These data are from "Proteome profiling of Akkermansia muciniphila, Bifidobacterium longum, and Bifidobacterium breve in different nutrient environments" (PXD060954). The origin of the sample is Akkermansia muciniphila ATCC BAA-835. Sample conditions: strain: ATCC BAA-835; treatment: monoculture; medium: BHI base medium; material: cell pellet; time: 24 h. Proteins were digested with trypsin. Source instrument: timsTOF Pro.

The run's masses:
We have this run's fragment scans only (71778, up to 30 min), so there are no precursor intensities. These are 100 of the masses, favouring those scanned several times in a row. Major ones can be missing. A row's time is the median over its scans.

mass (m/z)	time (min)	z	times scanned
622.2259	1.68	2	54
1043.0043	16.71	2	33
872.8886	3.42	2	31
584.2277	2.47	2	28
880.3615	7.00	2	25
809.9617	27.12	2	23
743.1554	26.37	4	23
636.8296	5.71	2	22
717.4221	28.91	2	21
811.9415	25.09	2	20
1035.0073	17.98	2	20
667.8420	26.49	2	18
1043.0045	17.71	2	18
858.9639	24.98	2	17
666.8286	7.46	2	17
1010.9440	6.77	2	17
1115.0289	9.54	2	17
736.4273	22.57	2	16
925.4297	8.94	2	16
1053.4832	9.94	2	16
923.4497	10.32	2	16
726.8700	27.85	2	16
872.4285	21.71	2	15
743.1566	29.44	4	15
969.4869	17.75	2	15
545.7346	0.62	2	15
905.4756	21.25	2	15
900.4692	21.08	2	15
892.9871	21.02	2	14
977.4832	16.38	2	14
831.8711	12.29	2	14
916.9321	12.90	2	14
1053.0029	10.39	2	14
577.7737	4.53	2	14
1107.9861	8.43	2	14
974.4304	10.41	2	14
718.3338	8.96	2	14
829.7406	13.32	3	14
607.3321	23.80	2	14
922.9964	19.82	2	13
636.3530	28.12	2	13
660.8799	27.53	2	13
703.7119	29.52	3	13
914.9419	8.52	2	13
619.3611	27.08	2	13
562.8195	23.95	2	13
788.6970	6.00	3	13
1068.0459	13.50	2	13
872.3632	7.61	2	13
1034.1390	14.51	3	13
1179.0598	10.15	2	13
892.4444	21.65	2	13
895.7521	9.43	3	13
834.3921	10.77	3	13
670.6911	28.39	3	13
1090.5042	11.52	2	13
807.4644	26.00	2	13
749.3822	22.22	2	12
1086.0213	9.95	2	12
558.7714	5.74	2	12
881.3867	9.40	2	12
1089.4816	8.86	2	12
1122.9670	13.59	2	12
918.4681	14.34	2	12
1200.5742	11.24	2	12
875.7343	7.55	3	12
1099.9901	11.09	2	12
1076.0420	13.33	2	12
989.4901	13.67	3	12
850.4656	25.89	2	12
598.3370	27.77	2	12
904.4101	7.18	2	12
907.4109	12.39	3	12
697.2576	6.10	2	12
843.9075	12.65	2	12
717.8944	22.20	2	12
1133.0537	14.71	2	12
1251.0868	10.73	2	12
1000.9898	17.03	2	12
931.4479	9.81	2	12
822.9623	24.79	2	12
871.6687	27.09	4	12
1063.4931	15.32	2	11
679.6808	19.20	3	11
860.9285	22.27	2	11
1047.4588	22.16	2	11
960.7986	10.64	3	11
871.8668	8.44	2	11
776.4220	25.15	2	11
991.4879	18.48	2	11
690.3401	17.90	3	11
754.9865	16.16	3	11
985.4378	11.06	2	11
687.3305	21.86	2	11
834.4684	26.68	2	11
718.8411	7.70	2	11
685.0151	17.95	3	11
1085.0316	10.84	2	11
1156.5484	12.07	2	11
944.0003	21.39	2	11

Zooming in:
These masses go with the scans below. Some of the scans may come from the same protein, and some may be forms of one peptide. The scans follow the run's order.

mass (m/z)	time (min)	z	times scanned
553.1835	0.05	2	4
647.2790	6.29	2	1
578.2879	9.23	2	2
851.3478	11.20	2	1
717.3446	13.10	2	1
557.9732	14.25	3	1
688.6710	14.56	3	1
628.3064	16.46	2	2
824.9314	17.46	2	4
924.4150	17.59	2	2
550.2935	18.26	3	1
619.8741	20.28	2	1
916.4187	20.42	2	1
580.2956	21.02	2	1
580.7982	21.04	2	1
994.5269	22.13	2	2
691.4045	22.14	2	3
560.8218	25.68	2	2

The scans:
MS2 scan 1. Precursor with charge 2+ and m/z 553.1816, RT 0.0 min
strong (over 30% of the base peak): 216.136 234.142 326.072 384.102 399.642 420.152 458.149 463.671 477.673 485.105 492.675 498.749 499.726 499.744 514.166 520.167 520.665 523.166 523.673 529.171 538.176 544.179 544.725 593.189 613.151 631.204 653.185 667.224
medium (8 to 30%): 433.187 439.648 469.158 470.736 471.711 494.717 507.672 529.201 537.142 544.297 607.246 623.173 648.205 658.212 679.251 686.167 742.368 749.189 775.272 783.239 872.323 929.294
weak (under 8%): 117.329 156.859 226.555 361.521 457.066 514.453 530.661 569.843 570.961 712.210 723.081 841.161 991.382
Peptide call: no confident match

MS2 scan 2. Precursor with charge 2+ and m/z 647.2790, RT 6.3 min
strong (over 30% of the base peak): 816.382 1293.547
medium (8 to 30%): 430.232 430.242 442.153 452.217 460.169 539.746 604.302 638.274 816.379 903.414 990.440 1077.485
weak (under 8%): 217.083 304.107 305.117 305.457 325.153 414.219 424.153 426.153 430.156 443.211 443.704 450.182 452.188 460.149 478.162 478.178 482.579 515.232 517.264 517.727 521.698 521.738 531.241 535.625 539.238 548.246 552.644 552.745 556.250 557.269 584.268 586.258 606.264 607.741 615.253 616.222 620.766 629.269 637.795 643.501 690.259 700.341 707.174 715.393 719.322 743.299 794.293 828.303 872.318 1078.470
Peptide call: TDSSSPDSSPASR
Confidence: 0.99
Ions assigned: b2 (217.083) | y4 (430.242) | y9-H2O^2 (443.211) | y9-NH3^2 (443.704) | a5 (450.182) | y9^2 (452.217) | b5-H2O (460.169) | b5 (478.178) | y5 (517.264) | y11^2 (539.238) | y6 (604.302) | precursor-H2O^2 (638.274) | b7 (690.259) | y7 (719.322) | y8 (816.382) | y9 (903.414) | y10 (990.440) | y11 (1077.485) | precursor (1293.547)

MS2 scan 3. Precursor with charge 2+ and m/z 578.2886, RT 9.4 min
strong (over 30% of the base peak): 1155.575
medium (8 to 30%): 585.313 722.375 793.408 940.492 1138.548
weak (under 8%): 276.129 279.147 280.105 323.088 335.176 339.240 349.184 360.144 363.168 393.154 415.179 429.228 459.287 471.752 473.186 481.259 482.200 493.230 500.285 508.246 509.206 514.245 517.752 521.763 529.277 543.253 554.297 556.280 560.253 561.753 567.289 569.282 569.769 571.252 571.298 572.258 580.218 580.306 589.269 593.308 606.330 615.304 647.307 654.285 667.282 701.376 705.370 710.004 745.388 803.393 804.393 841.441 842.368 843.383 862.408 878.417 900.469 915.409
Peptide call: NTFAHHLGMK
Confidence: 0.99
Ions assigned: y3 (335.176) | b3 (363.168) | int. FAHH (493.230) | precursor-H2O^2 (569.282) | precursor-NH3^2 (569.769) | b5 (571.252) | y5 (585.313) | y6 (722.375) | y7 (793.408) | b7-H2O (803.393) | b7-NH3 (804.393) | b8 (878.417) | y8 (940.492) | precursor (1155.575)

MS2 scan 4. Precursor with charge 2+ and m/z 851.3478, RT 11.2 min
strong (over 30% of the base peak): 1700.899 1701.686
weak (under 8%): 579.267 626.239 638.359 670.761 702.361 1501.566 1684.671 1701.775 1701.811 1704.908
Peptide call: SLYSHQC[+57.0215]C[+57.0215]SPC[+57.0215]FR
Confidence: 0.90
Ions assigned: y4 (579.267) | y9^2 (626.239) | y11 (1501.566) | precursor (1701.686)

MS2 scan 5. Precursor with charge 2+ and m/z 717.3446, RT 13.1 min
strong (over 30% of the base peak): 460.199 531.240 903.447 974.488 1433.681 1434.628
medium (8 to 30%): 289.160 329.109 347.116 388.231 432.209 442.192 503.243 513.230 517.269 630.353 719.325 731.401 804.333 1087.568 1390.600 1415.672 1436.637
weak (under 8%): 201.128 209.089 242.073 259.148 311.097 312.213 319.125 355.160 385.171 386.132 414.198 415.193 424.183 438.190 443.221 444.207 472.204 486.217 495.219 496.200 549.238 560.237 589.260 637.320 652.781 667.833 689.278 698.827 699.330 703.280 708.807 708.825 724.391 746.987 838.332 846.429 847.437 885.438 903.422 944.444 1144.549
Peptide call: SDGSLAGDTIEVNR
Confidence: 0.99
Ions assigned: b3-H2O (242.073) | y2 (289.160) | a4 (319.125) | b4-H2O (329.109) | b4 (347.116) | y3 (388.231) | a5 (432.209) | b5-H2O (442.192) | y8-H2O^2 (443.221) | b5 (460.199) | a6 (503.243) | b6-H2O (513.230) | y4 (517.269) | b6 (531.240) | y5 (630.353) | b8 (703.280) | precursor-NH3^2 (708.825) | y6 (731.401) | b9 (804.333) | y7 (846.429) | y8-H2O (885.438) | y8 (903.447) | y9 (974.488) | y10 (1087.568) | precursor (1433.681)

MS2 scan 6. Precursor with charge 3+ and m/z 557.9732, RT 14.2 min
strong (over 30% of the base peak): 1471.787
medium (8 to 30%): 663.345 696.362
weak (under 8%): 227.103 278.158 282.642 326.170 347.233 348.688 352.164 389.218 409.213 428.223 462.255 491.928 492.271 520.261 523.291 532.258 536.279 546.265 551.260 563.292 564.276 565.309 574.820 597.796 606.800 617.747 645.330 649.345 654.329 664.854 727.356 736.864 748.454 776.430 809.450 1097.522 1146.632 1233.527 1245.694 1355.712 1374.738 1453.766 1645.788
Peptide call: TVPEVTHVLPHDSLK
Confidence: 0.99
Ions assigned: int. PE (227.103) | int. VPE (326.170) | y3 (347.233) | y6^2 (348.688) | y4 (462.255) | y9^2 (523.291) | int. PEVTH (564.276) | y10-NH3^2 (565.309) | b12^2 (663.345) | y6 (696.362) | y7 (809.450) | y10 (1146.632) | y11 (1245.694) | y12 (1374.738) | y13-H2O (1453.766) | y13 (1471.787)

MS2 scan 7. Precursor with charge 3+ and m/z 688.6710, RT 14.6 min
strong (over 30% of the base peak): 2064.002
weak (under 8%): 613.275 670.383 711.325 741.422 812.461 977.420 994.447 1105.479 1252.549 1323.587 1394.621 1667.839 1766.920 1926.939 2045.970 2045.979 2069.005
Peptide call: HC[+57.0215]VTVGGHEQFAAPVLEGR
Confidence: 0.99
Ions assigned: y6 (670.383) | b7 (711.325) | y7 (741.422) | y8 (812.461) | b9 (977.420) | b10 (1105.479) | b11 (1252.549) | b12 (1323.587) | b13 (1394.621) | y16 (1667.839) | y17 (1766.920) | y18 (1926.939) | precursor (2064.002)

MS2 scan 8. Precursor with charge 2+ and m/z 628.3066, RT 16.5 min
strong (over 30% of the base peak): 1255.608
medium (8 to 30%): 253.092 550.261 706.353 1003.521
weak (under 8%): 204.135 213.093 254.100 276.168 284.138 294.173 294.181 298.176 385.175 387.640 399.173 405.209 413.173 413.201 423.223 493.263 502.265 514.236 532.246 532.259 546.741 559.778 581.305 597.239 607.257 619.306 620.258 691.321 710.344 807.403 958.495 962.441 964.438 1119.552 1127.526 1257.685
Peptide call: HDPVTPWEFK
Confidence: 0.99
Ions assigned: b2 (253.092) | y2-H2O (276.168) | y2 (294.181) | int. PVT (298.176) | y3-H2O (405.209) | int. DPVT (413.201) | y3 (423.223) | y8-H2O^2 (493.263) | y8^2 (502.265) | b5-H2O (532.246) | b5 (550.261) | y9^2 (559.778) | int. PVTPW (581.305) | precursor-H2O^2 (619.306) | y5 (706.353) | int. PVTPWE (710.344) | y6 (807.403) | b8 (962.441) | y8 (1003.521) | precursor (1255.608)

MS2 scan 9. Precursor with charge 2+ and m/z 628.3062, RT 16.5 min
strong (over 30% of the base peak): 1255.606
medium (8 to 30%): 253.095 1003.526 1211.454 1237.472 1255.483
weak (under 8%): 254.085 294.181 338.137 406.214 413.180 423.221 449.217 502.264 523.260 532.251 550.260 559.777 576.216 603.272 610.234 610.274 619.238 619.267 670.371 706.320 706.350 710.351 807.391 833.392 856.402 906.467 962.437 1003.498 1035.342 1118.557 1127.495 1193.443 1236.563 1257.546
Same precursor as scan 8 and at about the same time. The peaks in common include scan 8's b8, y2, y3, y5, y6, y8, y8^2 and y9^2.
Peptide call: HDPVTPWEFK
Confidence: 0.99
Ions assigned: b2 (253.095) | y2 (294.181) | int. PWE (413.180) | y3 (423.221) | b4 (449.217) | y8^2 (502.264) | b5-H2O (532.251) | b5 (550.260) | y9^2 (559.777) | y5 (706.350) | int. PVTPWE (710.351) | y6 (807.391) | b7 (833.392) | y7 (906.467) | b8 (962.437) | y8 (1003.526) | y9 (1118.557) | precursor (1255.606)

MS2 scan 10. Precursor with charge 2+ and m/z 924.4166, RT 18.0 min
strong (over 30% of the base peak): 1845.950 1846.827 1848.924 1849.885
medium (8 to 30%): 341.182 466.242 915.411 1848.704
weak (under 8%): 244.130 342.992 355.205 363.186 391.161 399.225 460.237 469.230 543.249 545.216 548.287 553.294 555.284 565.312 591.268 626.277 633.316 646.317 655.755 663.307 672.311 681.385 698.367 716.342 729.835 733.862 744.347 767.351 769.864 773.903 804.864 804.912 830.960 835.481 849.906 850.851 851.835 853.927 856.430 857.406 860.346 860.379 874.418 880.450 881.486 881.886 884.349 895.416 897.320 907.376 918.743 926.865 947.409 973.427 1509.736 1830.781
Peptide call: QFDNPLM[+15.9949]EEYVYQR
Confidence: 0.90
Ions assigned: b3 (391.161) | y3 (466.242) | y4-NH3 (548.287) | y4 (565.312) | y10-H2O^2 (663.307) | y10^2 (672.311) | y6 (857.406) | y13^2 (860.379) | precursor-H2O^2 (915.411) | b8-H2O (973.427)

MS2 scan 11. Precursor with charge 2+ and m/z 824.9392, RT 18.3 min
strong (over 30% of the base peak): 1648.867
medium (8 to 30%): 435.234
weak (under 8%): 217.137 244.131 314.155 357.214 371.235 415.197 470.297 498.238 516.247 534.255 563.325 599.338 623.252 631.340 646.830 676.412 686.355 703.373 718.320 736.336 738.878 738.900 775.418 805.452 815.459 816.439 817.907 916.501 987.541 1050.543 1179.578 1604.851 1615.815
Peptide call: TAALLENMELKPYR
Confidence: 0.99
Ions assigned: b3 (244.131) | b4 (357.214) | y3 (435.234) | b5 (470.297) | y4 (563.325) | b6 (599.338) | y10^2 (646.830) | y5 (676.412) | y11^2 (703.373) | y12^2 (738.900) | y6 (805.452) | precursor-NH3^2 (816.439) | y8 (1050.543) | y9 (1179.578) | precursor (1648.867)

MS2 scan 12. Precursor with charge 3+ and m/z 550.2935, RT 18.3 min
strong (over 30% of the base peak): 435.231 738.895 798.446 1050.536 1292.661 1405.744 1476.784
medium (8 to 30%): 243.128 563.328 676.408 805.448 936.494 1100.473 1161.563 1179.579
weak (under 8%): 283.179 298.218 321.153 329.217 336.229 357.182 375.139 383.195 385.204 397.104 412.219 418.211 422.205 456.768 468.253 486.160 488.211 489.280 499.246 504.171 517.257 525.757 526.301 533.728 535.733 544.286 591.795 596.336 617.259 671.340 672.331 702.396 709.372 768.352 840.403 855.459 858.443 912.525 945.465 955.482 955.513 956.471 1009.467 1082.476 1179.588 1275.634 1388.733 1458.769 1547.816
The same neutral mass as scan 11, in a different charge state and at about the same time. Recurring here: that scan's y3, y4, y5, y6, y8, y9 and y12^2.
Peptide call: TAALLENMELKPYR
Confidence: 0.99
Ions assigned: y2-NH3 (321.153) | y3-NH3 (418.211) | y3 (435.231) | int. ENME (504.171) | y8-NH3^2 (517.257) | precursor-H2O^3 (544.286) | y4 (563.328) | y5 (676.408) | y12^2 (738.895) | y6 (805.448) | y7 (936.494) | y8 (1050.536) | y9-H2O (1161.563) | y9 (1179.579) | y10-NH3 (1275.634) | y10 (1292.661) | y11 (1405.744) | y12-H2O (1458.769) | y12 (1476.784) | y13 (1547.816)

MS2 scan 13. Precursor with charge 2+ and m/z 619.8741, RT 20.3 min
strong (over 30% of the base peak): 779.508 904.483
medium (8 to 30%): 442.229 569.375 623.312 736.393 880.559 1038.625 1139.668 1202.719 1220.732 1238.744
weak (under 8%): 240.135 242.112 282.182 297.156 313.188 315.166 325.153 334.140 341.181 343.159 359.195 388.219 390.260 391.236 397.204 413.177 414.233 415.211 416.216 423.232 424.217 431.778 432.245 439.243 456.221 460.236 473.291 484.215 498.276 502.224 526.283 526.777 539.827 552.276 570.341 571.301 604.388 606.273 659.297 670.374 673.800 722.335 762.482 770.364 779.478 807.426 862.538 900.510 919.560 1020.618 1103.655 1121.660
Peptide call: VTGTTPLPALLR
Confidence: 0.90
Ions assigned: b3-H2O (240.135) | int. LPA (282.182) | b4-H2O (341.181) | b4 (359.195) | y7^2 (390.260) | y8-H2O^2 (431.778) | a5 (432.245) | b5-H2O (442.229) | b5 (460.236) | y5 (569.375) | y11^2 (570.341) | b7 (670.374) | y7-NH3 (762.482) | y7 (779.508) | y8-H2O (862.538) | y8 (880.559) | y10-H2O (1020.618) | y10 (1038.625) | y11-H2O (1121.660) | y11 (1139.668) | precursor (1238.744)
Probable second peptide in the scan: EGFPAIAETFR/2 at m/z 619.31, with b3 (334.140) | y3 (423.232) | b5 (502.224) | y4 (552.276) | y5 (623.312) | y6 (736.393) | y8 (904.483)

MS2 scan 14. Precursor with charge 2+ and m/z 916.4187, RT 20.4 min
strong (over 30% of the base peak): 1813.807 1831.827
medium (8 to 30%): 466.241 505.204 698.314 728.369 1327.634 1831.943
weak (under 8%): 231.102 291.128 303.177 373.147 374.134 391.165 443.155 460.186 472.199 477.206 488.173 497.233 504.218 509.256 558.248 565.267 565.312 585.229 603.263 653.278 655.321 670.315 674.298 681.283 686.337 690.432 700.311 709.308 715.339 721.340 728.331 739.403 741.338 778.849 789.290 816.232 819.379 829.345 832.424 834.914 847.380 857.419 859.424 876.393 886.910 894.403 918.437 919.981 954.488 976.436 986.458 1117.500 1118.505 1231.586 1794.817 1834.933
Relative to scan 10, the neutral mass is about 16.00 Da lighter. Shared peaks include that scan's b3, y3, y4 and y6.
Peptide call: QFDNPLMEEYVYQR
Confidence: 0.99
Ions assigned: y2 (303.177) | b3-H2O (373.147) | b3-NH3 (374.134) | b3 (391.165) | y3 (466.241) | a4 (477.206) | b4-NH3 (488.173) | b4 (505.204) | y4 (565.312) | b5-NH3 (585.229) | y10-H2O^2 (655.321) | b6-NH3 (698.314) | b6 (715.339) | y11^2 (721.340) | y5 (728.369) | y12^2 (778.849) | b7-NH3 (829.345) | y6 (857.419) | y7 (986.458) | y8 (1117.500) | y8+i (1118.505) | y10 (1327.634) | precursor (1831.827)

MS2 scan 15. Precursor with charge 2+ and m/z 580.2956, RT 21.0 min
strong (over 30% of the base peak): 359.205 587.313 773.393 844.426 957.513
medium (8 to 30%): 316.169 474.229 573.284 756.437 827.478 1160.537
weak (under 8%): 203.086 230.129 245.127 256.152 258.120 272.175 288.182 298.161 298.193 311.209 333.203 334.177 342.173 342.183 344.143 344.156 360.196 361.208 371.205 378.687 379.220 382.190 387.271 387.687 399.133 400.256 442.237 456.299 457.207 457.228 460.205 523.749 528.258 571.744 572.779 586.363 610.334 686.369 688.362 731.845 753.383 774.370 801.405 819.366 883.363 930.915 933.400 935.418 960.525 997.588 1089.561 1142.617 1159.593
Peptide call: AMIAWLDPSR
Confidence: 0.99
Ions assigned: b2 (203.086) | y2-NH3 (245.127) | b3-H2O (298.161) | b3 (316.169) | y3-NH3 (342.173) | y3 (359.205) | int. IAW (371.205) | y6-NH3^2 (378.687) | y4-NH3 (457.207) | y4 (474.229) | b5 (573.284) | y5 (587.313) | b6 (686.369) | y6 (773.393) | b7 (801.405) | y7 (844.426) | y8 (957.513) | precursor (1159.593)

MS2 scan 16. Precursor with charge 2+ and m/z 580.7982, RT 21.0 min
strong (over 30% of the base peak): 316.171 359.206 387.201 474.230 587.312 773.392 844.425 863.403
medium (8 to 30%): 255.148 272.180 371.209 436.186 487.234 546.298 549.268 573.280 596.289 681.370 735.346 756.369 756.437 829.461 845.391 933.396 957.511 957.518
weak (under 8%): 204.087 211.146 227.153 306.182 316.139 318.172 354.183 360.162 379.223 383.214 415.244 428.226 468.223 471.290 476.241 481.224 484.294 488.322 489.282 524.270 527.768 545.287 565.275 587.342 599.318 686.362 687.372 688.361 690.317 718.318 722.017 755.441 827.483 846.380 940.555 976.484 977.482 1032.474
Peptide call: AMIAWLDPSR via the M+1 peak
Confidence: 0.99
Ions assigned: b3 (316.171) | y3 (359.206) | int. IAW (371.209) | b4 (387.201) | y4 (474.230) | int. IAWL (484.294) | a5 (545.287) | b5 (573.280) | y5 (587.312) | b6 (686.362) | y6-NH3 (756.369) | y6 (773.392) | y7 (844.425) | y8 (957.518)

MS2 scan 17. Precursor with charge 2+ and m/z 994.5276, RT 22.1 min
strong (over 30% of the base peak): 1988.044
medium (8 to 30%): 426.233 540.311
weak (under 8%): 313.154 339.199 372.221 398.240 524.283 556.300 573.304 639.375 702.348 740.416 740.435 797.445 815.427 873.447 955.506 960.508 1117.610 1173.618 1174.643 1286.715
Peptide call: SPAGIFELGGVYGTVPAPQK
Confidence: 0.99
Ions assigned: b4 (313.154) | int. PAGI (339.199) | y3 (372.221) | a5 (398.240) | b5 (426.233) | y5 (540.311) | b6 (573.304) | y6 (639.375) | b7 (702.348) | y7 (740.435) | y8 (797.445) | b8 (815.427) | y9 (960.508) | y12 (1173.618) | y13 (1286.715) | precursor (1988.044)

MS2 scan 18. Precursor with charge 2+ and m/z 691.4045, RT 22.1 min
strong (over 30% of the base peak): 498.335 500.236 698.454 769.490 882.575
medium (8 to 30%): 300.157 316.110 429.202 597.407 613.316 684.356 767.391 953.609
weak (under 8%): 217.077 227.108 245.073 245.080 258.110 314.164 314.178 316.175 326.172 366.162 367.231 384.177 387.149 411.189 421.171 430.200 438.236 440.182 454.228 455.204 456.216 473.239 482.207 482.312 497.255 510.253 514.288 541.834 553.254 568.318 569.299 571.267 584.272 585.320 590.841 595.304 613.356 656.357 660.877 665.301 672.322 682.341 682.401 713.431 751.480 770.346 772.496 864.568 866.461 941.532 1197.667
Peptide call: ALDEALATVPLIR
Confidence: 0.99
Ions assigned: b3 (300.157) | b4-H2O (411.189) | b4 (429.202) | y4 (498.335) | b5 (500.236) | y10^2 (541.834) | a6 (585.320) | y11-NH3^2 (590.841) | b6-H2O (595.304) | y5 (597.407) | b6 (613.316) | a7 (656.357) | precursor-H2O^2 (682.401) | b7 (684.356) | y6 (698.454) | y7-H2O (751.480) | b8-H2O (767.391) | y7 (769.490) | y8-H2O (864.568) | b9-H2O (866.461) | y8 (882.575) | y9 (953.609) | y11 (1197.667)

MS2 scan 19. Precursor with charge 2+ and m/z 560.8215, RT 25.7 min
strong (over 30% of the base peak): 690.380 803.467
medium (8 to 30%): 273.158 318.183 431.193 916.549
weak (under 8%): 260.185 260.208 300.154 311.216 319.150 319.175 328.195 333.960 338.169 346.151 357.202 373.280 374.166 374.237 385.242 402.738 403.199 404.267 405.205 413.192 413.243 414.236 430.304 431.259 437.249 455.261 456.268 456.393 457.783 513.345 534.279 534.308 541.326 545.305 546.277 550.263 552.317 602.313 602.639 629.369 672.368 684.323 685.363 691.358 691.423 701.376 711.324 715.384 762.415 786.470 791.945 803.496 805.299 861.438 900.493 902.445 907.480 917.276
Peptide call: GFLLMEGLLK
Confidence: 0.75
Lower-ranked matches: GFLIMEGLLK (0.20)
Ions assigned for the leading candidate: int. EGL (300.154) | b3 (318.183) | y3 (373.280) | y4 (430.304) | int. LMEG (431.193) | b4 (431.259) | y5-H2O (541.326) | precursor-NH3^2 (552.317) | y6-H2O (672.368) | y6 (690.380) | b6 (691.358) | y7 (803.467) | b8 (861.438) | y8 (916.549)

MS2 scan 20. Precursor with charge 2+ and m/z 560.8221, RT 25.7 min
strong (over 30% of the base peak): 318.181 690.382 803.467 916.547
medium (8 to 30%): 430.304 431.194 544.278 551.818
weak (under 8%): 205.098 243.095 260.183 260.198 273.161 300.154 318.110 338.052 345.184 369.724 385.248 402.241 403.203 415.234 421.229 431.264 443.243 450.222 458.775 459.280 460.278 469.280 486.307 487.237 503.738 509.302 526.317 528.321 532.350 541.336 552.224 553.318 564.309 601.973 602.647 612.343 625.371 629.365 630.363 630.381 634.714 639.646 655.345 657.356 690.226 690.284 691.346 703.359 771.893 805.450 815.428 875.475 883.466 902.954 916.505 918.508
Peptide call: GFLLMEGLLK
Confidence: 0.75
Lower-ranked matches: GFLIMEGLLK (0.20)
Ions assigned for the leading candidate: b2 (205.098) | y2 (260.198) | int. EGL (300.154) | int. MEG (318.110) | b3 (318.181) | y7^2 (402.241) | y4 (430.304) | int. LMEG (431.194) | b4 (431.264) | y8^2 (458.775) | y5-H2O (541.336) | precursor-H2O^2 (551.818) | y6 (690.382) | b6 (691.346) | y7 (803.467) | y8 (916.547)

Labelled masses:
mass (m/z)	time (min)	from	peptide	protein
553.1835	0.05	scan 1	unknown	-
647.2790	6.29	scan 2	TDSSSPDSSPASR	Lipid A biosynthesis acyltransferase (A0AAX0WKJ9)
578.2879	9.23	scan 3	NTFAHHLGMK	Lipid A biosynthesis acyltransferase (A0AAX0WKJ9)
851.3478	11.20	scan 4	SLYSHQC[+57.0215]C[+57.0215]SPC[+57.0215]FR	Lipid A biosynthesis acyltransferase (A0AAX0WKJ9)
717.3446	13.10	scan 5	SDGSLAGDTIEVNR	Lipid A biosynthesis acyltransferase (A0AAX0WKJ9)
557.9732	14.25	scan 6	TVPEVTHVLPHDSLK	Lipid A biosynthesis acyltransferase (A0AAX0WKJ9)
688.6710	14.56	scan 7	HC[+57.0215]VTVGGHEQFAAPVLEGR	Lipid A biosynthesis acyltransferase (A0AAX0WKJ9)
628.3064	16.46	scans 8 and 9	HDPVTPWEFK	L,D-TPase catalytic domain-containing protein (B2UQR3)
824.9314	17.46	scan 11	TAALLENMELKPYR	Lipid A biosynthesis acyltransferase (A0AAX0WKJ9)
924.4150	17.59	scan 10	QFDNPLM[+15.9949]EEYVYQR	Lipid A biosynthesis acyltransferase (A0AAX0WKJ9)
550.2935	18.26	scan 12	TAALLENMELKPYR	Lipid A biosynthesis acyltransferase (A0AAX0WKJ9)
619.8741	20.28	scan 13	VTGTTPLPALLR	Lipid A biosynthesis acyltransferase (A0AAX0WKJ9)
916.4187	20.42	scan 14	QFDNPLMEEYVYQR	Lipid A biosynthesis acyltransferase (A0AAX0WKJ9)
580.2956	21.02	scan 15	AMIAWLDPSR	L,D-TPase catalytic domain-containing protein (B2UQR3)
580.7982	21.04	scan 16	AMIAWLDPSR via the M+1 peak	L,D-TPase catalytic domain-containing protein (B2UQR3)
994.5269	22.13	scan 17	SPAGIFELGGVYGTVPAPQK	L,D-TPase catalytic domain-containing protein (B2UQR3)
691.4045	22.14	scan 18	ALDEALATVPLIR	Lipid A biosynthesis acyltransferase (A0AAX0WKJ9)
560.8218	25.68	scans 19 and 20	GFLLMEGLLK (I or L uncertain)	Lipid A biosynthesis acyltransferase (A0AAX0WKJ9)

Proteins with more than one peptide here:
- Scans 2, 3, 4, 5, 6, 7, 10, 11, 12, 13, 14, 18, 19 and 20: 11 peptides of Lipid A biosynthesis acyltransferase (CXT95_04095, A0AAX0WKJ9). These scans cover residues 2-34, 111-129, 163-176, 224-235, 268-281, 314-327, 335-347, 372-386 and 600-612 of its 641 residues.
- Scans 8, 9, 15, 16 and 17: 3 peptides of L,D-TPase catalytic domain-containing protein (Amuc_0966, B2UQR3). These scans cover residues 96-115, 147-156 and 217-226 of its 248 residues.